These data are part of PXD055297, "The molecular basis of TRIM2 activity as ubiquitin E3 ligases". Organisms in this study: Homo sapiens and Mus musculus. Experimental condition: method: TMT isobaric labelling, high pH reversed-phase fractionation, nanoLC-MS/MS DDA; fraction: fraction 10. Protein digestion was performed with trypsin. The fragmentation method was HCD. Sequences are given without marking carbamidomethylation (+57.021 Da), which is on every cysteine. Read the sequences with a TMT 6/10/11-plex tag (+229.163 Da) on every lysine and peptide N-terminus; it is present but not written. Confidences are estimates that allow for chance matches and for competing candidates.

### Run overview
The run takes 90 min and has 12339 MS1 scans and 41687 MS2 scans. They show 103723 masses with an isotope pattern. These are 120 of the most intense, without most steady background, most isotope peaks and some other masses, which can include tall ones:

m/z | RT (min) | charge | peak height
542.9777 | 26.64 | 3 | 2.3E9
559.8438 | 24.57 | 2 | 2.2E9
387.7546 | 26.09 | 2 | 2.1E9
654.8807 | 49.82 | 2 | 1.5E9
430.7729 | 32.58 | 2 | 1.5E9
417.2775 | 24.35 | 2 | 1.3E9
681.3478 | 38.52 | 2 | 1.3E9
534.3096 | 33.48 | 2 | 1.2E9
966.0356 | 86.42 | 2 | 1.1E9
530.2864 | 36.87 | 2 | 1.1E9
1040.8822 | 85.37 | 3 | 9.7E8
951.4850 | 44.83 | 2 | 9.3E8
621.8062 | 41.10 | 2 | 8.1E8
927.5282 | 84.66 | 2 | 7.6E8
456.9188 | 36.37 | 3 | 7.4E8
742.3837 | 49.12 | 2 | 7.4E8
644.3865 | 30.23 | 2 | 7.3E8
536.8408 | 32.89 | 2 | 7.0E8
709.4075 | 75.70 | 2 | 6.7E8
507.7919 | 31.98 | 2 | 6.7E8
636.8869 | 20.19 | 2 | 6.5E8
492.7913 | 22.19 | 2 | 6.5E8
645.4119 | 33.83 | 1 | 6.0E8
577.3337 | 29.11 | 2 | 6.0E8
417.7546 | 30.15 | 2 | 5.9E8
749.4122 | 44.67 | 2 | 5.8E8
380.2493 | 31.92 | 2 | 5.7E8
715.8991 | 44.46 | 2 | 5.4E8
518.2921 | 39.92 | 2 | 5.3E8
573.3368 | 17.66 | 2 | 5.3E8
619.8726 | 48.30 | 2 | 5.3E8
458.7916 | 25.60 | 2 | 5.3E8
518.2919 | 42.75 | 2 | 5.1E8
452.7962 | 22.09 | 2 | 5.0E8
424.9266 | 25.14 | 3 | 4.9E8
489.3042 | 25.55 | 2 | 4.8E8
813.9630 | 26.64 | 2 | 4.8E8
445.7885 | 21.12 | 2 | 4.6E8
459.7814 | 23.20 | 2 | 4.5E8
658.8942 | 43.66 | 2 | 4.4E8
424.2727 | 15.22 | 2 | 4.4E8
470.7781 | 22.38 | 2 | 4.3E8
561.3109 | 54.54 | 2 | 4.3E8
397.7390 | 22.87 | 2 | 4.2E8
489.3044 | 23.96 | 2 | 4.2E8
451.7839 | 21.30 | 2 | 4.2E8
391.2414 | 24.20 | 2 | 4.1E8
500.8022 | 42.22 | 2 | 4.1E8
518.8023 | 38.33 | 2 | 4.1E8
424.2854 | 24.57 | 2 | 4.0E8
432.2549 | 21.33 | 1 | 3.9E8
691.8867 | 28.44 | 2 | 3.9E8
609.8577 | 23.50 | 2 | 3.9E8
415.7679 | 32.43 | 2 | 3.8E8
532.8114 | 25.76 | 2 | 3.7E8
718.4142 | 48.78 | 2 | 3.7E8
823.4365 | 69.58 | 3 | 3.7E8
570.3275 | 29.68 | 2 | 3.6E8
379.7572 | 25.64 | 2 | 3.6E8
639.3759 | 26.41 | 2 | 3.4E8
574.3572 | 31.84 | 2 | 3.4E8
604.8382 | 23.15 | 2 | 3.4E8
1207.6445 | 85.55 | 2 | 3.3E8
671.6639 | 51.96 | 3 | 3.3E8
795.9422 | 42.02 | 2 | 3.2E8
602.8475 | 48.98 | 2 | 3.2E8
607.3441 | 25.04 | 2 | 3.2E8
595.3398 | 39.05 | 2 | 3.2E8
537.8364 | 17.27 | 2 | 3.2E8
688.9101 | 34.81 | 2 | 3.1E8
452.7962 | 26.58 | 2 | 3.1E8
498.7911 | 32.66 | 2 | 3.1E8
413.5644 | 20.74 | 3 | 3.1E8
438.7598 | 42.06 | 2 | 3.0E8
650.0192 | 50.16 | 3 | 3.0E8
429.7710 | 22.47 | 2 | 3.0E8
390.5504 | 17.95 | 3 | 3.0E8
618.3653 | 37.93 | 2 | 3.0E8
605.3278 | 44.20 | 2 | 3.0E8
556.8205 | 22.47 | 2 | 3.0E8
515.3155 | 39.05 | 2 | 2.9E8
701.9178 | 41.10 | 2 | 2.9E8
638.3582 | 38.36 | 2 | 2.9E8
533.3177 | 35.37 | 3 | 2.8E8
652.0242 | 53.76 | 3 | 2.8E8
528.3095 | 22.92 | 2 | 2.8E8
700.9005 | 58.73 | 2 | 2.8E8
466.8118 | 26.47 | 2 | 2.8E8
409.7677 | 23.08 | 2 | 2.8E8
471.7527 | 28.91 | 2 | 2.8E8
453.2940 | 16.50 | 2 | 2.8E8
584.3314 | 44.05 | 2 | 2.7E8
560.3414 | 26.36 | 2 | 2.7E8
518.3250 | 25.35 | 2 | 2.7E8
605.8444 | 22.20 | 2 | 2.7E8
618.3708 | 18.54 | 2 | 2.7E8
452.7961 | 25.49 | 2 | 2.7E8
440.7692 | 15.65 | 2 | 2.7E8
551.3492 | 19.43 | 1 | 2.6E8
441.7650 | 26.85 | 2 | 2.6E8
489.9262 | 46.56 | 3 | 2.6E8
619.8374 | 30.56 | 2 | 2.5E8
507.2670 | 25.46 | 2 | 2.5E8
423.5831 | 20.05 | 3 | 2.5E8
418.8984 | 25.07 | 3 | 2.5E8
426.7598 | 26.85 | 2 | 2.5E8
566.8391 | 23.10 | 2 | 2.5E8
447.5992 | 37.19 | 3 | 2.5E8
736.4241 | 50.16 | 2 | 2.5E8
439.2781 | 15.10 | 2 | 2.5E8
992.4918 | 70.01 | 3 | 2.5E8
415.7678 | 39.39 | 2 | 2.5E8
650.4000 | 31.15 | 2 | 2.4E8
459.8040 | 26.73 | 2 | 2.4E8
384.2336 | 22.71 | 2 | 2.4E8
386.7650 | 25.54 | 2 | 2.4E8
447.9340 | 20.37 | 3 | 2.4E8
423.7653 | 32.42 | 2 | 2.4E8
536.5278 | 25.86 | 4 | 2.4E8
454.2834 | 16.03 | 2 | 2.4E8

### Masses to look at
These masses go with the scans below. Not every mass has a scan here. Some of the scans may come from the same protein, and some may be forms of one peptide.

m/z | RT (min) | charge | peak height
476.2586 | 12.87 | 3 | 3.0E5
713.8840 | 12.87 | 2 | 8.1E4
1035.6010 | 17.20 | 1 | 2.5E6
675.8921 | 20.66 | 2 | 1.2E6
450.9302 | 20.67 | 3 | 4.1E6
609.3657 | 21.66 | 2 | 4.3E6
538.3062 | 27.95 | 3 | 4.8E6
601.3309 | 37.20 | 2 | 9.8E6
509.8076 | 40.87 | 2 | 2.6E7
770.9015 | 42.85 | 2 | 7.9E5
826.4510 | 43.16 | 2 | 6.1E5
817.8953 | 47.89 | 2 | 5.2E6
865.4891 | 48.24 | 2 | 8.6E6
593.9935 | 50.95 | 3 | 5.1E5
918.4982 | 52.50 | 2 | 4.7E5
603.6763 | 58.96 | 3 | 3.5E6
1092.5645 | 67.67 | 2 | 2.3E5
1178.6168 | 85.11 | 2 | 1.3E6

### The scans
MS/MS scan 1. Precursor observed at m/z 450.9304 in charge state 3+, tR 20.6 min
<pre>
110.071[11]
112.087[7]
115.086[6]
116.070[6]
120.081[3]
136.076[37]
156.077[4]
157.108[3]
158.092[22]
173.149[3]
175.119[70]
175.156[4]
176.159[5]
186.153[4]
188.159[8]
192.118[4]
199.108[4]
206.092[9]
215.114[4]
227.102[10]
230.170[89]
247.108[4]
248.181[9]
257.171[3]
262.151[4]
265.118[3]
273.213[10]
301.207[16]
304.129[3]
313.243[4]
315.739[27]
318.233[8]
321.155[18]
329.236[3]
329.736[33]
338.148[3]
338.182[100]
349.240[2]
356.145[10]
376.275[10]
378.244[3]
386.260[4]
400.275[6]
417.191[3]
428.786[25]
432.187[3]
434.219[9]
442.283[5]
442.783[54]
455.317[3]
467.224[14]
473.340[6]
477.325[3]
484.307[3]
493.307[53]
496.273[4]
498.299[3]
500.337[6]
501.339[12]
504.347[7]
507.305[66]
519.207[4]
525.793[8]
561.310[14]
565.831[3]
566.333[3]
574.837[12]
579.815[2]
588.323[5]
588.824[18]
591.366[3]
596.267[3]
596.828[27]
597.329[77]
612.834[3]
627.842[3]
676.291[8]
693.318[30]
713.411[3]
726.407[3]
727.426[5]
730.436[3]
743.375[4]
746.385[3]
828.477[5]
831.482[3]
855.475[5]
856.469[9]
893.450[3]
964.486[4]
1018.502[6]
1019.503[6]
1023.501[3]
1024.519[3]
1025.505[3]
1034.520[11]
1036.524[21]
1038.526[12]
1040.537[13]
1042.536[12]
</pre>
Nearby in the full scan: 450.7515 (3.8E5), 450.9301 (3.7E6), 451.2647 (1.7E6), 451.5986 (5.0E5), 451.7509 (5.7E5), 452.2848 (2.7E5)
Putative IDs:
  AKPEEYR	99%
Source protein: Conserved oligomeric Golgi complex subunit 7 (Cog7, Q3UM29)
Explained peaks:
112.087 immonium R-NH3
136.076 immonium Y
157.108 y1-H2O
158.092 y1-NH3
175.119 y1
230.170 cleaved tag
273.213 a1
301.207 b1
321.155 y2-NH3
329.736 b2^2
338.182 y2
356.145 internal-PEE
442.783 b4^2
467.224 y3
498.299 b5-H2O^2
507.305 b5^2
519.207 internal-PEEY
525.793 y6^2
596.267 y4
676.291 y5-NH3
693.318 y5

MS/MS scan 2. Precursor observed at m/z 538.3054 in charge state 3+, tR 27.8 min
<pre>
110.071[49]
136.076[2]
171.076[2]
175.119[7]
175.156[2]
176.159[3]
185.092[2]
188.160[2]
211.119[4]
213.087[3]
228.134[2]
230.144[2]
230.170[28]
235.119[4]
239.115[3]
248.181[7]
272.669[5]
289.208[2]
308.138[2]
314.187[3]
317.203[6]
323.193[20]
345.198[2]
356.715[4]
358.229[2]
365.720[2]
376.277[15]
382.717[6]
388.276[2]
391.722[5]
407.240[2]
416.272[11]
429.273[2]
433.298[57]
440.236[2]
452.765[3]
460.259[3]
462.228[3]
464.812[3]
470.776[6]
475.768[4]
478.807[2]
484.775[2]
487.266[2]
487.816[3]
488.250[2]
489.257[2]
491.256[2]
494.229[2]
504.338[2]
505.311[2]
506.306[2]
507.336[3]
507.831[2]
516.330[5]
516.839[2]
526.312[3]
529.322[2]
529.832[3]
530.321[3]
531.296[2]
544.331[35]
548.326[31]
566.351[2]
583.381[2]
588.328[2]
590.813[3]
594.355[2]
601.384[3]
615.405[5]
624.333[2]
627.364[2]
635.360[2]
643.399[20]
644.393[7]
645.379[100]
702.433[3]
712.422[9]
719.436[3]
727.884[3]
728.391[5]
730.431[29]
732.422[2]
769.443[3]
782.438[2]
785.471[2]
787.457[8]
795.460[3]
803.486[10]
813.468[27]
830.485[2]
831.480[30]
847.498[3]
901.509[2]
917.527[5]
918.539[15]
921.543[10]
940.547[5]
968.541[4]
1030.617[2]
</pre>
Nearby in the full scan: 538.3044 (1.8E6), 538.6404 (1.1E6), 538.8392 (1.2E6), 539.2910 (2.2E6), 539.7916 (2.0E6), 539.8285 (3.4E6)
Putative IDs:
  SVQVSTHPDGK	99%
Source protein: Elongator complex protein 1 (Elp1, Q7TT37)
Explained peaks:
110.071 immonium H
185.092 internal-PD-CO
211.119 internal-TH-CO
213.087 internal-PD
228.134 internal-VQ
230.170 cleaved tag
235.119 internal-HP
239.115 internal-TH
289.208 a1
314.187 y4-H2O^2
317.203 b1
323.193 y4^2
376.277 y1
382.717 y5-H2O^2
388.276 a2
391.722 y5^2
416.272 b2
433.298 y2
475.768 b7-H2O^2
484.775 b7^2
531.296 y3-NH3
544.331 b3
548.326 y3
590.813 b9^2
615.405 a4
627.364 y4-H2O
643.399 b4
645.379 y4
702.433 a5
712.422 b5-H2O
730.431 b5
782.438 y5
803.486 a6
813.468 b6-H2O
831.480 b6
940.547 a7
968.541 b7

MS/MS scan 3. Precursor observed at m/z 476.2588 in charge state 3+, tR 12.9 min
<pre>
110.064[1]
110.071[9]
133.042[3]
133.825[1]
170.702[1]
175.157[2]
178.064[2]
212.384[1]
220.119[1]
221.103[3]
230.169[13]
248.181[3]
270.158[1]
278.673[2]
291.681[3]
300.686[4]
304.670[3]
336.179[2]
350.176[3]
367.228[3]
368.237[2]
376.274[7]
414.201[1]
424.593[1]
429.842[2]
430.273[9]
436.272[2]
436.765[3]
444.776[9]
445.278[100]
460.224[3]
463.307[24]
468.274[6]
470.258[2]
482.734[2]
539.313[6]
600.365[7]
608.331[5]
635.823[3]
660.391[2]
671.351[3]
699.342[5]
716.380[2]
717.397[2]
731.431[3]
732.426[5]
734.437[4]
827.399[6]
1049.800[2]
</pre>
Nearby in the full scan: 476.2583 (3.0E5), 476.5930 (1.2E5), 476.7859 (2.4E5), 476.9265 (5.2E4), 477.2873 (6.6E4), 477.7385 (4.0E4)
Putative IDs:
  HTACQHSK	99%
Source protein: Pogo transposable element with ZNF domain (Pogz, Q8BZH4)
Explained peaks:
110.071 immonium H
133.042 immonium C(cam)
230.169 cleaved tag
270.158 b3^2
291.681 y3-H2O^2
300.686 y3^2
350.176 b4^2
367.228 b1
376.274 y1
414.201 b5^2
463.307 y2
468.274 b2
470.258 precursor-H2O^3
482.734 b6^2
539.313 b3
600.365 y3
671.351 a4
699.342 b4
827.399 b5

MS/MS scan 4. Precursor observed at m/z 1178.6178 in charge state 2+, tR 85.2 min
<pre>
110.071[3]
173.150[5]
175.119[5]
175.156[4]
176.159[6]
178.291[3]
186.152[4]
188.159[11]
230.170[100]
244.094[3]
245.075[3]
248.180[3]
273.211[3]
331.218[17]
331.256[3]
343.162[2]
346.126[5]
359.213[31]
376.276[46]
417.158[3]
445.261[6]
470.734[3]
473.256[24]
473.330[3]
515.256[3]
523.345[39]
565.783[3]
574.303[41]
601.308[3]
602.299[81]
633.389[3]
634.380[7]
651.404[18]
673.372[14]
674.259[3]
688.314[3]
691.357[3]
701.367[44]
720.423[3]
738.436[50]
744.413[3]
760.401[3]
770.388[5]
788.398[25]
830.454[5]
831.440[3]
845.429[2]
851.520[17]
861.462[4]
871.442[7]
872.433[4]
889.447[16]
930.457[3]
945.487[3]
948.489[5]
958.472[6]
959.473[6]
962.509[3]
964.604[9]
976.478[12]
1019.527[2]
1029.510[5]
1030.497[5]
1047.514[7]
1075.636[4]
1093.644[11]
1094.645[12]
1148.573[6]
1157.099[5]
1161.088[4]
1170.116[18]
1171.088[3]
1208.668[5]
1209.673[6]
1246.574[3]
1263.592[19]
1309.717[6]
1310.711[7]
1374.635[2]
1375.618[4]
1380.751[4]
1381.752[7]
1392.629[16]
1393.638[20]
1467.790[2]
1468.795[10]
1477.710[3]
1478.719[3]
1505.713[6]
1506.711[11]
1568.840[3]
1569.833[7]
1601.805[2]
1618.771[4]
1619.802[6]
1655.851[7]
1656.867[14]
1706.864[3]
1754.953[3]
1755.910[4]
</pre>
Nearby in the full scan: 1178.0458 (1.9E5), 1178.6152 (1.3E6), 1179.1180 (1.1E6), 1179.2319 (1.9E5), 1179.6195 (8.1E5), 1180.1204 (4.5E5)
Putative IDs:
  ENEVSTSATDELLSQFK	99%
Source protein: Chromodomain-helicase-DNA-binding protein 2 (Chd2, E9PZM4)
Explained peaks:
230.170 cleaved tag
244.094 internal-NE
245.075 internal-DE
331.218 a1
343.162 internal-NEV
346.126 internal-TDE
359.213 b1
376.276 y1
417.158 internal-ATDE
445.261 a2
473.256 b2
523.345 y2
574.303 a3
602.299 b3
633.389 y3-H2O
634.380 y3-NH3
651.404 y3
673.372 a4
701.367 b4
720.423 y4-H2O
738.436 y4
760.401 a5
770.388 b5-H2O
788.398 b5
851.520 y5
871.442 b6-H2O
889.447 b6
948.489 a7
958.472 b7-H2O
959.473 b7-H2O isotope
964.604 y6
976.478 b7
1019.527 a8
1029.510 b8-H2O
1030.497 b8-NH3
1047.514 b8
1075.636 y7-H2O
1093.644 y7
1094.645 y7 isotope
1148.573 b9
1170.116 precursor-NH3^2
1208.668 y8
1209.673 y8 isotope
1246.574 b10-NH3
1263.592 b10
1309.717 y9
1310.711 y9 isotope
1374.635 b11-H2O
1375.618 b11-NH3
1380.751 y10
1392.629 b11
1393.638 b11 isotope
1467.790 y11
1505.713 b12
1506.711 b12 isotope
1568.840 y12
1754.953 y14

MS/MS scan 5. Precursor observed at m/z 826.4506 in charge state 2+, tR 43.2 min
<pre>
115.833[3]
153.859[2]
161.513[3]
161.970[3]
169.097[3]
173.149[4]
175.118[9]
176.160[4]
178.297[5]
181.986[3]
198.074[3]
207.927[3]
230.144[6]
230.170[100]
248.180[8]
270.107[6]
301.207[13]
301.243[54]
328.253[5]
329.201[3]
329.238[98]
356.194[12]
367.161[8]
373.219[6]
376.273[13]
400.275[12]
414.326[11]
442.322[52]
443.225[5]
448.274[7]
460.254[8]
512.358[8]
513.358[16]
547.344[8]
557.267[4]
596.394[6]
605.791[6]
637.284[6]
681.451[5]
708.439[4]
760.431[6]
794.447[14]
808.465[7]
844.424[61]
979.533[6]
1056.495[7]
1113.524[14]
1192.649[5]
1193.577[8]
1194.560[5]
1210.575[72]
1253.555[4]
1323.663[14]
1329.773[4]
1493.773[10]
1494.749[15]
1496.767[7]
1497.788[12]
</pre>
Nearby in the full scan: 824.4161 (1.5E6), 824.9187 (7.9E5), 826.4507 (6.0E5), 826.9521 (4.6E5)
Putative IDs:
  VLPGPDGNVNSPTR	99%
Source protein: Pogo transposable element with ZNF domain (Pogz, Q8BZH4)
Explained peaks:
175.118 y1
230.170 cleaved tag
270.107 internal-GPD
301.243 a1
329.238 b1
356.194 y3-NH3
367.161 internal-PGPD
373.219 y3
414.326 a2
442.322 b2
443.225 y4-NH3
460.254 y4
557.267 y11^2
596.394 b4
605.791 y12^2
808.465 b6
844.424 y8
979.533 b8
1056.495 y10
1113.524 y11
1192.649 b10
1210.575 y12
1323.663 y13

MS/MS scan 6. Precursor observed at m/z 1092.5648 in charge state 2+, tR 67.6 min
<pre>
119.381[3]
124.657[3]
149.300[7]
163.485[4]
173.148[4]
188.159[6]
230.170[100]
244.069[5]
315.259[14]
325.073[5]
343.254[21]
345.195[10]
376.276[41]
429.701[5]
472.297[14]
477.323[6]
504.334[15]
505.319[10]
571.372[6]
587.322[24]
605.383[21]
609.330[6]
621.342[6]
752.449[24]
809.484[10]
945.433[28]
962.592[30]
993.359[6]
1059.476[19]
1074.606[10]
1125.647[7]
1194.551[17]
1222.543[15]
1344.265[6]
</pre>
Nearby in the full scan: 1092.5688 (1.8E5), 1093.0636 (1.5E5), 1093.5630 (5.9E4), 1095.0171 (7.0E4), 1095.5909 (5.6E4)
Putative IDs:
  IEDENDNYPIFTQK	99%
Source protein: Desmocollin-2 (Dsc2, P55292)
Explained peaks:
230.170 cleaved tag
315.259 a1
343.254 b1
376.276 y1
472.297 b2
504.334 y2
587.322 b3
605.383 y3
752.449 y4
945.433 b6
962.592 y6
1059.476 b7
1125.647 y7
1194.551 a8
1222.543 b8

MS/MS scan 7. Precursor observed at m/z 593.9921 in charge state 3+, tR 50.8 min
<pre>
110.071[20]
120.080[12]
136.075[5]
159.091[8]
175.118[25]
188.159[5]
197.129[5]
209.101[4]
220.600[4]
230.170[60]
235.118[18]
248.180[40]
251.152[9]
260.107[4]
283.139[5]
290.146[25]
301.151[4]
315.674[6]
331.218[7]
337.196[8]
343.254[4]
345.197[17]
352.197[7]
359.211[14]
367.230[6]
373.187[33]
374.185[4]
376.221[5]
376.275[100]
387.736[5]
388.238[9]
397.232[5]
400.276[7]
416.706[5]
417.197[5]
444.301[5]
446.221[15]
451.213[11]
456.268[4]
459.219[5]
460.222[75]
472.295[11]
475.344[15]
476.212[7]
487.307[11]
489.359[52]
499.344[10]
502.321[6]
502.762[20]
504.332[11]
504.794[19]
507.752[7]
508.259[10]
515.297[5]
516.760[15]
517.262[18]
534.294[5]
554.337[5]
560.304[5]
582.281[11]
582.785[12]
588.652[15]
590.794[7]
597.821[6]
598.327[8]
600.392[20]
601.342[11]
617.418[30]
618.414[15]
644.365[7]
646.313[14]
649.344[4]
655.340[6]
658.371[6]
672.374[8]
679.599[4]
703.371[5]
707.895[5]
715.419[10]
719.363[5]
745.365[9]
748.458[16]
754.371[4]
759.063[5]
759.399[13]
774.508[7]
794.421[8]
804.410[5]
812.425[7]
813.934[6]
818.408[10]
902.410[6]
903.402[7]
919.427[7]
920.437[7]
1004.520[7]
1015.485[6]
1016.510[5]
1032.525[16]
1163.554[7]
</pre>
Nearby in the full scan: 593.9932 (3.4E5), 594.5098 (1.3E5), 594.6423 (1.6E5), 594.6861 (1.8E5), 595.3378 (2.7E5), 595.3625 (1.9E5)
Putative IDs:
  RDEDSSLMQLK	98%
Source protein: Roquin-1 (Rc3h1, Q4VGL6) (or a close relative)
Explained peaks:
230.170 cleaved tag
251.152 b2^2
315.674 b3^2
373.187 b4^2
376.275 y1
416.706 b5^2
451.213 b6-H2O^2
460.222 b6^2
489.359 y2
507.752 b7-H2O^2
516.760 b7^2
517.262 b7^2 isotope
582.281 b8^2
582.785 b8^2 isotope
600.392 y3-NH3
617.418 y3
646.313 b9^2
745.365 b4
748.458 y4
902.410 b6-NH3
919.427 b6
920.437 b6 isotope
1015.485 b7-NH3
1163.554 b8

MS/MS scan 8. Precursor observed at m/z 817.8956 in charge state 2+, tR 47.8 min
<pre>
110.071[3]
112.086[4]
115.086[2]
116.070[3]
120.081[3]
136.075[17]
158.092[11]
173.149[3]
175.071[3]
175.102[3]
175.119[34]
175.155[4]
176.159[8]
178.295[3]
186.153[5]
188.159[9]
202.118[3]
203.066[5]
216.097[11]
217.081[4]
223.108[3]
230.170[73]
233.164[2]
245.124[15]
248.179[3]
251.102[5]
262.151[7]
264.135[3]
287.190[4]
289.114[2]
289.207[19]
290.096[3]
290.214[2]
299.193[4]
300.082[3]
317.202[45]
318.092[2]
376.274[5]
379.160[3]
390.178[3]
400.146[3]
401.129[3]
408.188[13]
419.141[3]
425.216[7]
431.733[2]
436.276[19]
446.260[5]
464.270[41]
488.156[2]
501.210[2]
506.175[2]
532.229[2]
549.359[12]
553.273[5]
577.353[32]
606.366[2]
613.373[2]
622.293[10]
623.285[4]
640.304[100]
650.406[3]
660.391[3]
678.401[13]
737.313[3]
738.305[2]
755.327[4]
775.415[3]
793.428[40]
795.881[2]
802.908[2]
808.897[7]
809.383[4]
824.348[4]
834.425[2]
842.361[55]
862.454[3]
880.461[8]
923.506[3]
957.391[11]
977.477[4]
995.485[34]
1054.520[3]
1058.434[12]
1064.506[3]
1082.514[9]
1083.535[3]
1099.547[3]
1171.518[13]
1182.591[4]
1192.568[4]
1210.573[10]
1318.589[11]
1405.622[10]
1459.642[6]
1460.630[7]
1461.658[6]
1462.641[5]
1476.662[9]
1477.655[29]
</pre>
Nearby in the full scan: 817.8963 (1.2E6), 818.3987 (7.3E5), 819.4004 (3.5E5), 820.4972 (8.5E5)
Putative IDs:
  SFLTDSDSQYSR	99%
Source protein: TAF5-like RNA polymerase II p300/CBP-associated factor-associated factor 65 kDa subunit 5L (Taf5l, Q91WQ5)
Explained peaks:
112.086 immonium R-NH3
120.081 immonium F
136.075 immonium Y
158.092 y1-NH3
175.071 internal-DS-CO
175.119 y1
203.066 internal-DS
216.097 internal-SQ
217.081 internal-TD
223.108 internal-YS-CO
230.170 cleaved tag
245.124 y2-NH3
251.102 internal-YS
262.151 y2
289.207 a1
290.096 internal-SDS
300.082 internal-DSD-H2O
317.202 b1
318.092 internal-DSD
379.160 internal-SQY
408.188 y3-NH3
419.141 internal-TDSD
425.216 y3
436.276 a2
446.260 b2-H2O
464.270 b2
549.359 a3
553.273 y4
577.353 b3
622.293 y5-H2O
640.304 y5
650.406 a4
660.391 b4-H2O
678.401 b4
737.313 y6-H2O
738.305 y6-NH3
755.327 y6
775.415 b5-H2O
793.428 b5
808.897 precursor-H2O^2
809.383 precursor-NH3^2
824.348 y7-H2O
842.361 y7
862.454 b6-H2O
880.461 b6
957.391 y8
977.477 b7-H2O
995.485 b7
1054.520 a8
1058.434 y9
1064.506 b8-H2O
1082.514 b8
1171.518 y10
1192.568 b9-H2O
1210.573 b9
1318.589 y11

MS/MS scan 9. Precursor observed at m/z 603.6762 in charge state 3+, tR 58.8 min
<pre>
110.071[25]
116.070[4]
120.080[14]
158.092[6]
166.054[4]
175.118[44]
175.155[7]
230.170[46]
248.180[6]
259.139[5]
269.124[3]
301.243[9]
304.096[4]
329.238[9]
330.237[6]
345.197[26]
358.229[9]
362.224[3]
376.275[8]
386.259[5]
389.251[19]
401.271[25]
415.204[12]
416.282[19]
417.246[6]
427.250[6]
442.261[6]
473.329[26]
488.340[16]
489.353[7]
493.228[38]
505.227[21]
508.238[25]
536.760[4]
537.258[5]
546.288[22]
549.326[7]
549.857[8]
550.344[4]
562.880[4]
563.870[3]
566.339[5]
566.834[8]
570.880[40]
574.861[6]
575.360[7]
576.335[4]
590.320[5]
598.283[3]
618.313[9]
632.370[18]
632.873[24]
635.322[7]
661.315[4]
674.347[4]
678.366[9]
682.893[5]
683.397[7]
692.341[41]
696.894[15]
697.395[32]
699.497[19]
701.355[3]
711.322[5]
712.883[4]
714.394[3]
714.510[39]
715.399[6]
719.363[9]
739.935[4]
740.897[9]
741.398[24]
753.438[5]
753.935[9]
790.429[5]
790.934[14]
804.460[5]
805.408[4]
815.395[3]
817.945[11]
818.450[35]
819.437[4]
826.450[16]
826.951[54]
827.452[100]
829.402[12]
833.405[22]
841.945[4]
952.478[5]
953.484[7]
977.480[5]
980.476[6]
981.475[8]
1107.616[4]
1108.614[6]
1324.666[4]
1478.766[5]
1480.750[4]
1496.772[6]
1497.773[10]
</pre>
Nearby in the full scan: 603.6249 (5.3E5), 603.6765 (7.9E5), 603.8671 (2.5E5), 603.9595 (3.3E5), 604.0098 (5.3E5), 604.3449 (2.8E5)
Putative IDs:
  VGYELKDEIER	90%
Source protein: U4/U6 small nuclear ribonucleoprotein Prp31 (Prpf31, Q8CCF0)
Explained peaks:
158.092 y1-NH3
175.118 y1
230.170 cleaved tag
301.243 a1
329.238 b1
386.259 b2
417.246 y3
546.288 y4
549.326 b3
566.339 y7^2
574.861 b6^2
575.360 b6^2 isotope
632.370 b7^2
632.873 b7^2 isotope
661.315 y5
678.366 b4
696.894 b8^2
740.897 y10^2
753.438 b9^2
817.945 b10^2

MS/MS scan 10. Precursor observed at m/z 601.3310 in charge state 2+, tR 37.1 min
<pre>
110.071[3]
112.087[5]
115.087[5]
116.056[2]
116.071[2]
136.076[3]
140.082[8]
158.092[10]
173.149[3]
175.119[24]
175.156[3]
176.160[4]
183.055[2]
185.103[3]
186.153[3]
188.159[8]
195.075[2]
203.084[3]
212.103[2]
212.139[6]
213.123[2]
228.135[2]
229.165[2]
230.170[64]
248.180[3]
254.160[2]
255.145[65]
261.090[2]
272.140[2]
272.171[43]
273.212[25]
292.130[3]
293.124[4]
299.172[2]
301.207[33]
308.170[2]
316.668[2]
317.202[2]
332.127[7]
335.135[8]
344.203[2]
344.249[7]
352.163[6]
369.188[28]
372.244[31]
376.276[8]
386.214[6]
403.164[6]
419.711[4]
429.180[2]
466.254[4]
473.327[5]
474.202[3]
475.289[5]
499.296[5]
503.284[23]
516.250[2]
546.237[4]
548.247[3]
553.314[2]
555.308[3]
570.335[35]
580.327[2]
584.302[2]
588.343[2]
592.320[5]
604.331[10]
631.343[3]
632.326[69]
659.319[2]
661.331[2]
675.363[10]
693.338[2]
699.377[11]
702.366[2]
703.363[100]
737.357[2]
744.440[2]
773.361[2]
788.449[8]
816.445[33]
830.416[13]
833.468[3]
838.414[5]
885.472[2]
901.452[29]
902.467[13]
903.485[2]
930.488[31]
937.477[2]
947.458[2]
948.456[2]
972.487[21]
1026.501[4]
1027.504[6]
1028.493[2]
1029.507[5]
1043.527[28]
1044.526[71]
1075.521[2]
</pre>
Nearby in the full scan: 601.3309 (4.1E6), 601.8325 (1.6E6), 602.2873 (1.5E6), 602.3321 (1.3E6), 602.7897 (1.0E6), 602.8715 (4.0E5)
Putative IDs:
  AAMEAINPR	99%
Source protein: Elongator complex protein 1 (Elp1, Q7TT37)
Explained peaks:
112.087 immonium R-NH3
158.092 y1-NH3
175.119 y1
203.084 internal-AM
212.103 internal-NP
228.135 internal-IN
230.170 cleaved tag
254.160 y2-H2O
255.145 y2-NH3
261.090 internal-ME
272.171 y2
273.212 a1
299.172 internal-AIN
301.207 b1
332.127 internal-AME
344.249 a2
369.188 y3-NH3
372.244 b2
386.214 y3
403.164 internal-AMEA
475.289 a3
499.296 y4
503.284 b3
570.335 y5
592.320 precursor-H2O^2
604.331 a4
632.326 b4
699.377 y6
703.363 b5
788.449 a6
816.445 b6
830.416 y7
901.452 y8
930.488 b7

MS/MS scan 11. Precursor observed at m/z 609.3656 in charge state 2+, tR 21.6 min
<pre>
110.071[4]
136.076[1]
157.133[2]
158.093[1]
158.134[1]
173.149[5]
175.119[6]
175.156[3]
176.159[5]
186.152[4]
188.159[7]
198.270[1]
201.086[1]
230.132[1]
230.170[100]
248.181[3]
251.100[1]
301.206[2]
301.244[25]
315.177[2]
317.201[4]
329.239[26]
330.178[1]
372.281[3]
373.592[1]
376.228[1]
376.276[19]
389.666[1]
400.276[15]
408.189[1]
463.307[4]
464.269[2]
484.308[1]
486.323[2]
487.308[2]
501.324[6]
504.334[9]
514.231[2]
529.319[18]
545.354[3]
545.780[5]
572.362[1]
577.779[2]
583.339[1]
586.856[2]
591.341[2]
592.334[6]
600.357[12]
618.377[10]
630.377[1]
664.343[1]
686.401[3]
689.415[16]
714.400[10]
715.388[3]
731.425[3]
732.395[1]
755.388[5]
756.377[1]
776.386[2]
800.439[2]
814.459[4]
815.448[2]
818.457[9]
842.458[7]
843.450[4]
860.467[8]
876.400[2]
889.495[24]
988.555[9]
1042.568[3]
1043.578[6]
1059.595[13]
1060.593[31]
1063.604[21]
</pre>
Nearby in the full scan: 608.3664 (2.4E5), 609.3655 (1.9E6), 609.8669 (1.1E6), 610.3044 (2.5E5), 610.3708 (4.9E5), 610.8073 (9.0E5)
Putative IDs:
  VAEANQK	99%
Source protein: U4/U6 small nuclear ribonucleoprotein Prp31 (Prpf31, Q8CCF0)
Explained peaks:
201.086 internal-AE
230.170 cleaved tag
301.244 a1
329.239 b1
372.281 a2
376.276 y1
400.276 b2
486.323 y2-H2O
487.308 y2-NH3
501.324 a3
504.334 y2
529.319 b3
572.362 a4
600.357 b4
618.377 y3
686.401 a5
689.415 y4
714.400 b5
814.459 a6
818.457 y5
842.458 b6
889.495 y6

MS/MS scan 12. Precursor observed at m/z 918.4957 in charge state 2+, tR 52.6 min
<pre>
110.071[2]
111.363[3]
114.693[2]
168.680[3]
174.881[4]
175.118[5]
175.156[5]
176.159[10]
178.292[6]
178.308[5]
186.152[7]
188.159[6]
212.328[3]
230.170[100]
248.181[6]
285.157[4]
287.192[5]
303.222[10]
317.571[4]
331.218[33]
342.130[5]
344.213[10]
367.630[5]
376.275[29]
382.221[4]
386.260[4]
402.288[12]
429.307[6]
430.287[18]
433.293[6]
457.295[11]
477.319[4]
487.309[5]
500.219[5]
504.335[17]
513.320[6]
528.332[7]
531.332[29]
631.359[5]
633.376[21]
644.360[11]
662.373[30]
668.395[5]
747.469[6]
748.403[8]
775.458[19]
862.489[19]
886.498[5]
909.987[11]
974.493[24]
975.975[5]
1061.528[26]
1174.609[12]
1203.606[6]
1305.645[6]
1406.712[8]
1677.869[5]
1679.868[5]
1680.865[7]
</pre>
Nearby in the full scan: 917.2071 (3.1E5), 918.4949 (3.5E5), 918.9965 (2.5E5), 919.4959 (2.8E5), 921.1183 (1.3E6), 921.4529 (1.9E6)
Putative IDs:
  TVTMISPEDEQK	99%
Source protein: Uncharacterized protein KIAA0513 (Kiaa0513, Q8R0A7)
Explained peaks:
230.170 cleaved tag
303.222 a1
331.218 b1
342.130 internal-PED
376.275 y1
402.288 a2
430.287 b2
487.309 y2-NH3
504.335 y2
513.320 b3-H2O
531.332 b3
633.376 y3
644.360 b4-H2O
662.373 b4
748.403 y4
775.458 b5
862.489 b6
909.987 precursor-NH3^2
974.493 y6
1061.528 y7
1174.609 y8
1203.606 b9
1305.645 y9
1406.712 y10

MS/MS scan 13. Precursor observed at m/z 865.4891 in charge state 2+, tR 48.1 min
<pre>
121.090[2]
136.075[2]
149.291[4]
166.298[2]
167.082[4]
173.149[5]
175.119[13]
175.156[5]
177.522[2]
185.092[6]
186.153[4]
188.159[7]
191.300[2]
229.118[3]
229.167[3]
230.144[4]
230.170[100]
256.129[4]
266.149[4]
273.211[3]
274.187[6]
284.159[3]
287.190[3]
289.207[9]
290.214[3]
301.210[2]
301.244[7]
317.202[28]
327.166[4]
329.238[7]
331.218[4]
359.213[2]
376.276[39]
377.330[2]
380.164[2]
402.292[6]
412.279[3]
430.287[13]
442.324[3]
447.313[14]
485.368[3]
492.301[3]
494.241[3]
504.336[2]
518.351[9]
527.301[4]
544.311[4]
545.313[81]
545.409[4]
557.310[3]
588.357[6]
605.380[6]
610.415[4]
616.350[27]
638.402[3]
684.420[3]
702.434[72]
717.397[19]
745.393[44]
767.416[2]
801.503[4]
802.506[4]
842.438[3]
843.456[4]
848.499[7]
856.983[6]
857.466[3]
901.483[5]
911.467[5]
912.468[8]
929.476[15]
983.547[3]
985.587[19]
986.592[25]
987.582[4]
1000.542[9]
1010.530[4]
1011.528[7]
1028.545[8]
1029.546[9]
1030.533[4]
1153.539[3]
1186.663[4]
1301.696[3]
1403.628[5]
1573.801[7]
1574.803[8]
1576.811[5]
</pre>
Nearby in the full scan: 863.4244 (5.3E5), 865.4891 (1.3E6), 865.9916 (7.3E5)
Putative IDs:
  SLDAEPSVPSAAK	99%
Source protein: Pogo transposable element with ZNF domain (Pogz, Q8BZH4)
Explained peaks:
167.082 internal-PS-H2O
185.092 internal-PS
229.118 internal-LD
230.170 cleaved tag
256.129 internal-PSA
266.149 internal-PSV-H2O
284.159 internal-PSV
289.207 a1
317.202 b1
327.166 internal-PSAA
376.276 y1
402.292 a2
412.279 b2-H2O
430.287 b2
447.313 y2
518.351 y3
527.301 b3-H2O
545.313 b3
588.357 y4-NH3
605.380 y4
616.350 b4
684.420 y5-H2O
702.434 y5
717.397 a5
745.393 b5
801.503 y6
842.438 b6
856.983 precursor-NH3^2
901.483 a7
911.467 b7-H2O
929.476 b7
985.587 y8
1010.530 b8-H2O
1028.545 b8
1029.546 b8 isotope

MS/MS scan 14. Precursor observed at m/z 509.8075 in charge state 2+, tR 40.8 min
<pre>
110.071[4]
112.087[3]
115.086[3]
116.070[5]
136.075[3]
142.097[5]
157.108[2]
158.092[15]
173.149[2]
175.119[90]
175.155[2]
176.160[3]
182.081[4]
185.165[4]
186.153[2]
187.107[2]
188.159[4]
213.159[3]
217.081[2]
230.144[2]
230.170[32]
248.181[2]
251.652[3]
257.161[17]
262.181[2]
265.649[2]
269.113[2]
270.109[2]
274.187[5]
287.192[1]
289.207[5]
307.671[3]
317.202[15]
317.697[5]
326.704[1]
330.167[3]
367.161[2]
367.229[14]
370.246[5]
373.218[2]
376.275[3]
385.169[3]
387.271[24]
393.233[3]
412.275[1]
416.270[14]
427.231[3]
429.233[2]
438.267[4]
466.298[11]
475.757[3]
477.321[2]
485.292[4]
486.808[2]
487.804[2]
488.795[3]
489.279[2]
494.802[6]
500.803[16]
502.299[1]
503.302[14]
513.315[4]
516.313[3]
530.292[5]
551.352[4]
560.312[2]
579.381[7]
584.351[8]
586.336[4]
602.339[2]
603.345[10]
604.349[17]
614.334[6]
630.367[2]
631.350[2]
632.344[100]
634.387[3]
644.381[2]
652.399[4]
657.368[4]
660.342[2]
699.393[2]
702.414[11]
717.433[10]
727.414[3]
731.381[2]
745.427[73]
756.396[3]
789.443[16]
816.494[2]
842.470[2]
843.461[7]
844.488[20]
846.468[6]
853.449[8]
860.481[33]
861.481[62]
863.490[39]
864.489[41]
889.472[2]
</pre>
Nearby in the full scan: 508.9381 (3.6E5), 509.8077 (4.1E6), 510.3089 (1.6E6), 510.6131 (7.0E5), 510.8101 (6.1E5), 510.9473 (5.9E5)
Putative IDs: unassigned

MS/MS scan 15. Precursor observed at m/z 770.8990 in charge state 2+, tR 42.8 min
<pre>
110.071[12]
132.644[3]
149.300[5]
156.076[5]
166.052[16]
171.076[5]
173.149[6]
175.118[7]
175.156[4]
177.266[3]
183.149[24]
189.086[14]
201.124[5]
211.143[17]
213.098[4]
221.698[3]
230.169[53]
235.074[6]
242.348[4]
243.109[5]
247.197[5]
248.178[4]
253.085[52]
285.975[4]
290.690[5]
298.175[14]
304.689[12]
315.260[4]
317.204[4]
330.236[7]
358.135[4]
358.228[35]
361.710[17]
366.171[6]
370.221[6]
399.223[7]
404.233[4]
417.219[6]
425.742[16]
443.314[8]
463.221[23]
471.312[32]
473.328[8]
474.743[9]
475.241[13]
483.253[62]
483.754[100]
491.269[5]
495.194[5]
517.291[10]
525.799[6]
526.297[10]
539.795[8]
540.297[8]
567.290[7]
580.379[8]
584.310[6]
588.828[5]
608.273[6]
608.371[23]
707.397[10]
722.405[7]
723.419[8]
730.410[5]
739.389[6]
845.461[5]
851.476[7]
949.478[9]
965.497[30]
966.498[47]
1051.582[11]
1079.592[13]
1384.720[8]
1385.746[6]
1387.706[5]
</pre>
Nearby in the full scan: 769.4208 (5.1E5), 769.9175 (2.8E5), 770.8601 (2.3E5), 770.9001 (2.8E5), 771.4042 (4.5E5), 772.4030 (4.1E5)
Putative IDs:
  QIHNQDLPLSM(+15.99)	99%
Source protein: Pogo transposable element with ZNF domain (Pogz, Q8BZH4)
Explained peaks:
110.071 immonium H
166.052 y1
189.086 y2-CH4SO
230.169 cleaved tag
235.074 y2-H2O
253.085 y2
298.175 internal-PLS
330.236 a1
358.135 internal-NQD
358.228 b1
366.171 y3
399.223 y4-CH4SO
425.742 b5^2
443.314 a2
463.221 y4
471.312 b2
474.743 b6-NH3^2
483.253 b6^2
495.194 internal-HNQD
539.795 b7^2
540.297 b7^2 isotope
580.379 a3
608.371 b3
965.497 b6

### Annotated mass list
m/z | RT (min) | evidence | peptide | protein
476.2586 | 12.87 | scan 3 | HTACQHSK | Pogz
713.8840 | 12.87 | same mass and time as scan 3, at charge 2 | HTACQHSK | Pogz
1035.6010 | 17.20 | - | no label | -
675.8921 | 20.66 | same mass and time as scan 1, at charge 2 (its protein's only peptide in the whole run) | AKPEEYR | Cog7 (rests on one peptide)
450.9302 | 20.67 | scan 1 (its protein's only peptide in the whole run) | AKPEEYR | Cog7 (rests on one peptide)
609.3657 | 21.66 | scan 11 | VAEANQK | Prpf31
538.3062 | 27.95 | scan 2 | SVQVSTHPDGK | Elp1
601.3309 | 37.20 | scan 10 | AAMEAINPR | Elp1
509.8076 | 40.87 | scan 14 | no label | -
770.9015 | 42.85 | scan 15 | QIHNQDLPLSM(+15.99) | Pogz
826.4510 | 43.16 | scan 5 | VLPGPDGNVNSPTR | Pogz
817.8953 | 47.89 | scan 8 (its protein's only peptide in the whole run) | SFLTDSDSQYSR | Taf5l (rests on one peptide)
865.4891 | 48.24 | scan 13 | SLDAEPSVPSAAK | Pogz
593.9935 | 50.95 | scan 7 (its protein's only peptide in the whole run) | RDEDSSLMQLK | Rc3h1 (or a close relative) (rests on one peptide)
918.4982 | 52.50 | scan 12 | TVTMISPEDEQK | Kiaa0513
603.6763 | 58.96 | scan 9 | VGYELKDEIER | Prpf31
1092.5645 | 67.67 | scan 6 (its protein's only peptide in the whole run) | IEDENDNYPIFTQK | Dsc2 (rests on one peptide)
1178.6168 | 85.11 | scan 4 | ENEVSTSATDELLSQFK | Chd2

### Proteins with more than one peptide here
- Scans 2 and 10: 2 peptides of Elongator complex protein 1 (Elp1, Q7TT37). These scans cover residues 805-815 and 826-834 of its 1333 residues.
- Scans 3, 5, 13 and 15: 4 peptides of Pogo transposable element with ZNF domain (Pogz, Q8BZH4). These scans cover residues 407-419, 1107-1117, 1212-1219 and 1324-1337 of its 1409 residues.
- Scans 9 and 11: 2 peptides of U4/U6 small nuclear ribonucleoprotein Prp31 (Prpf31, Q8CCF0). These scans cover residues 316-326 and 472-478 of its 499 residues.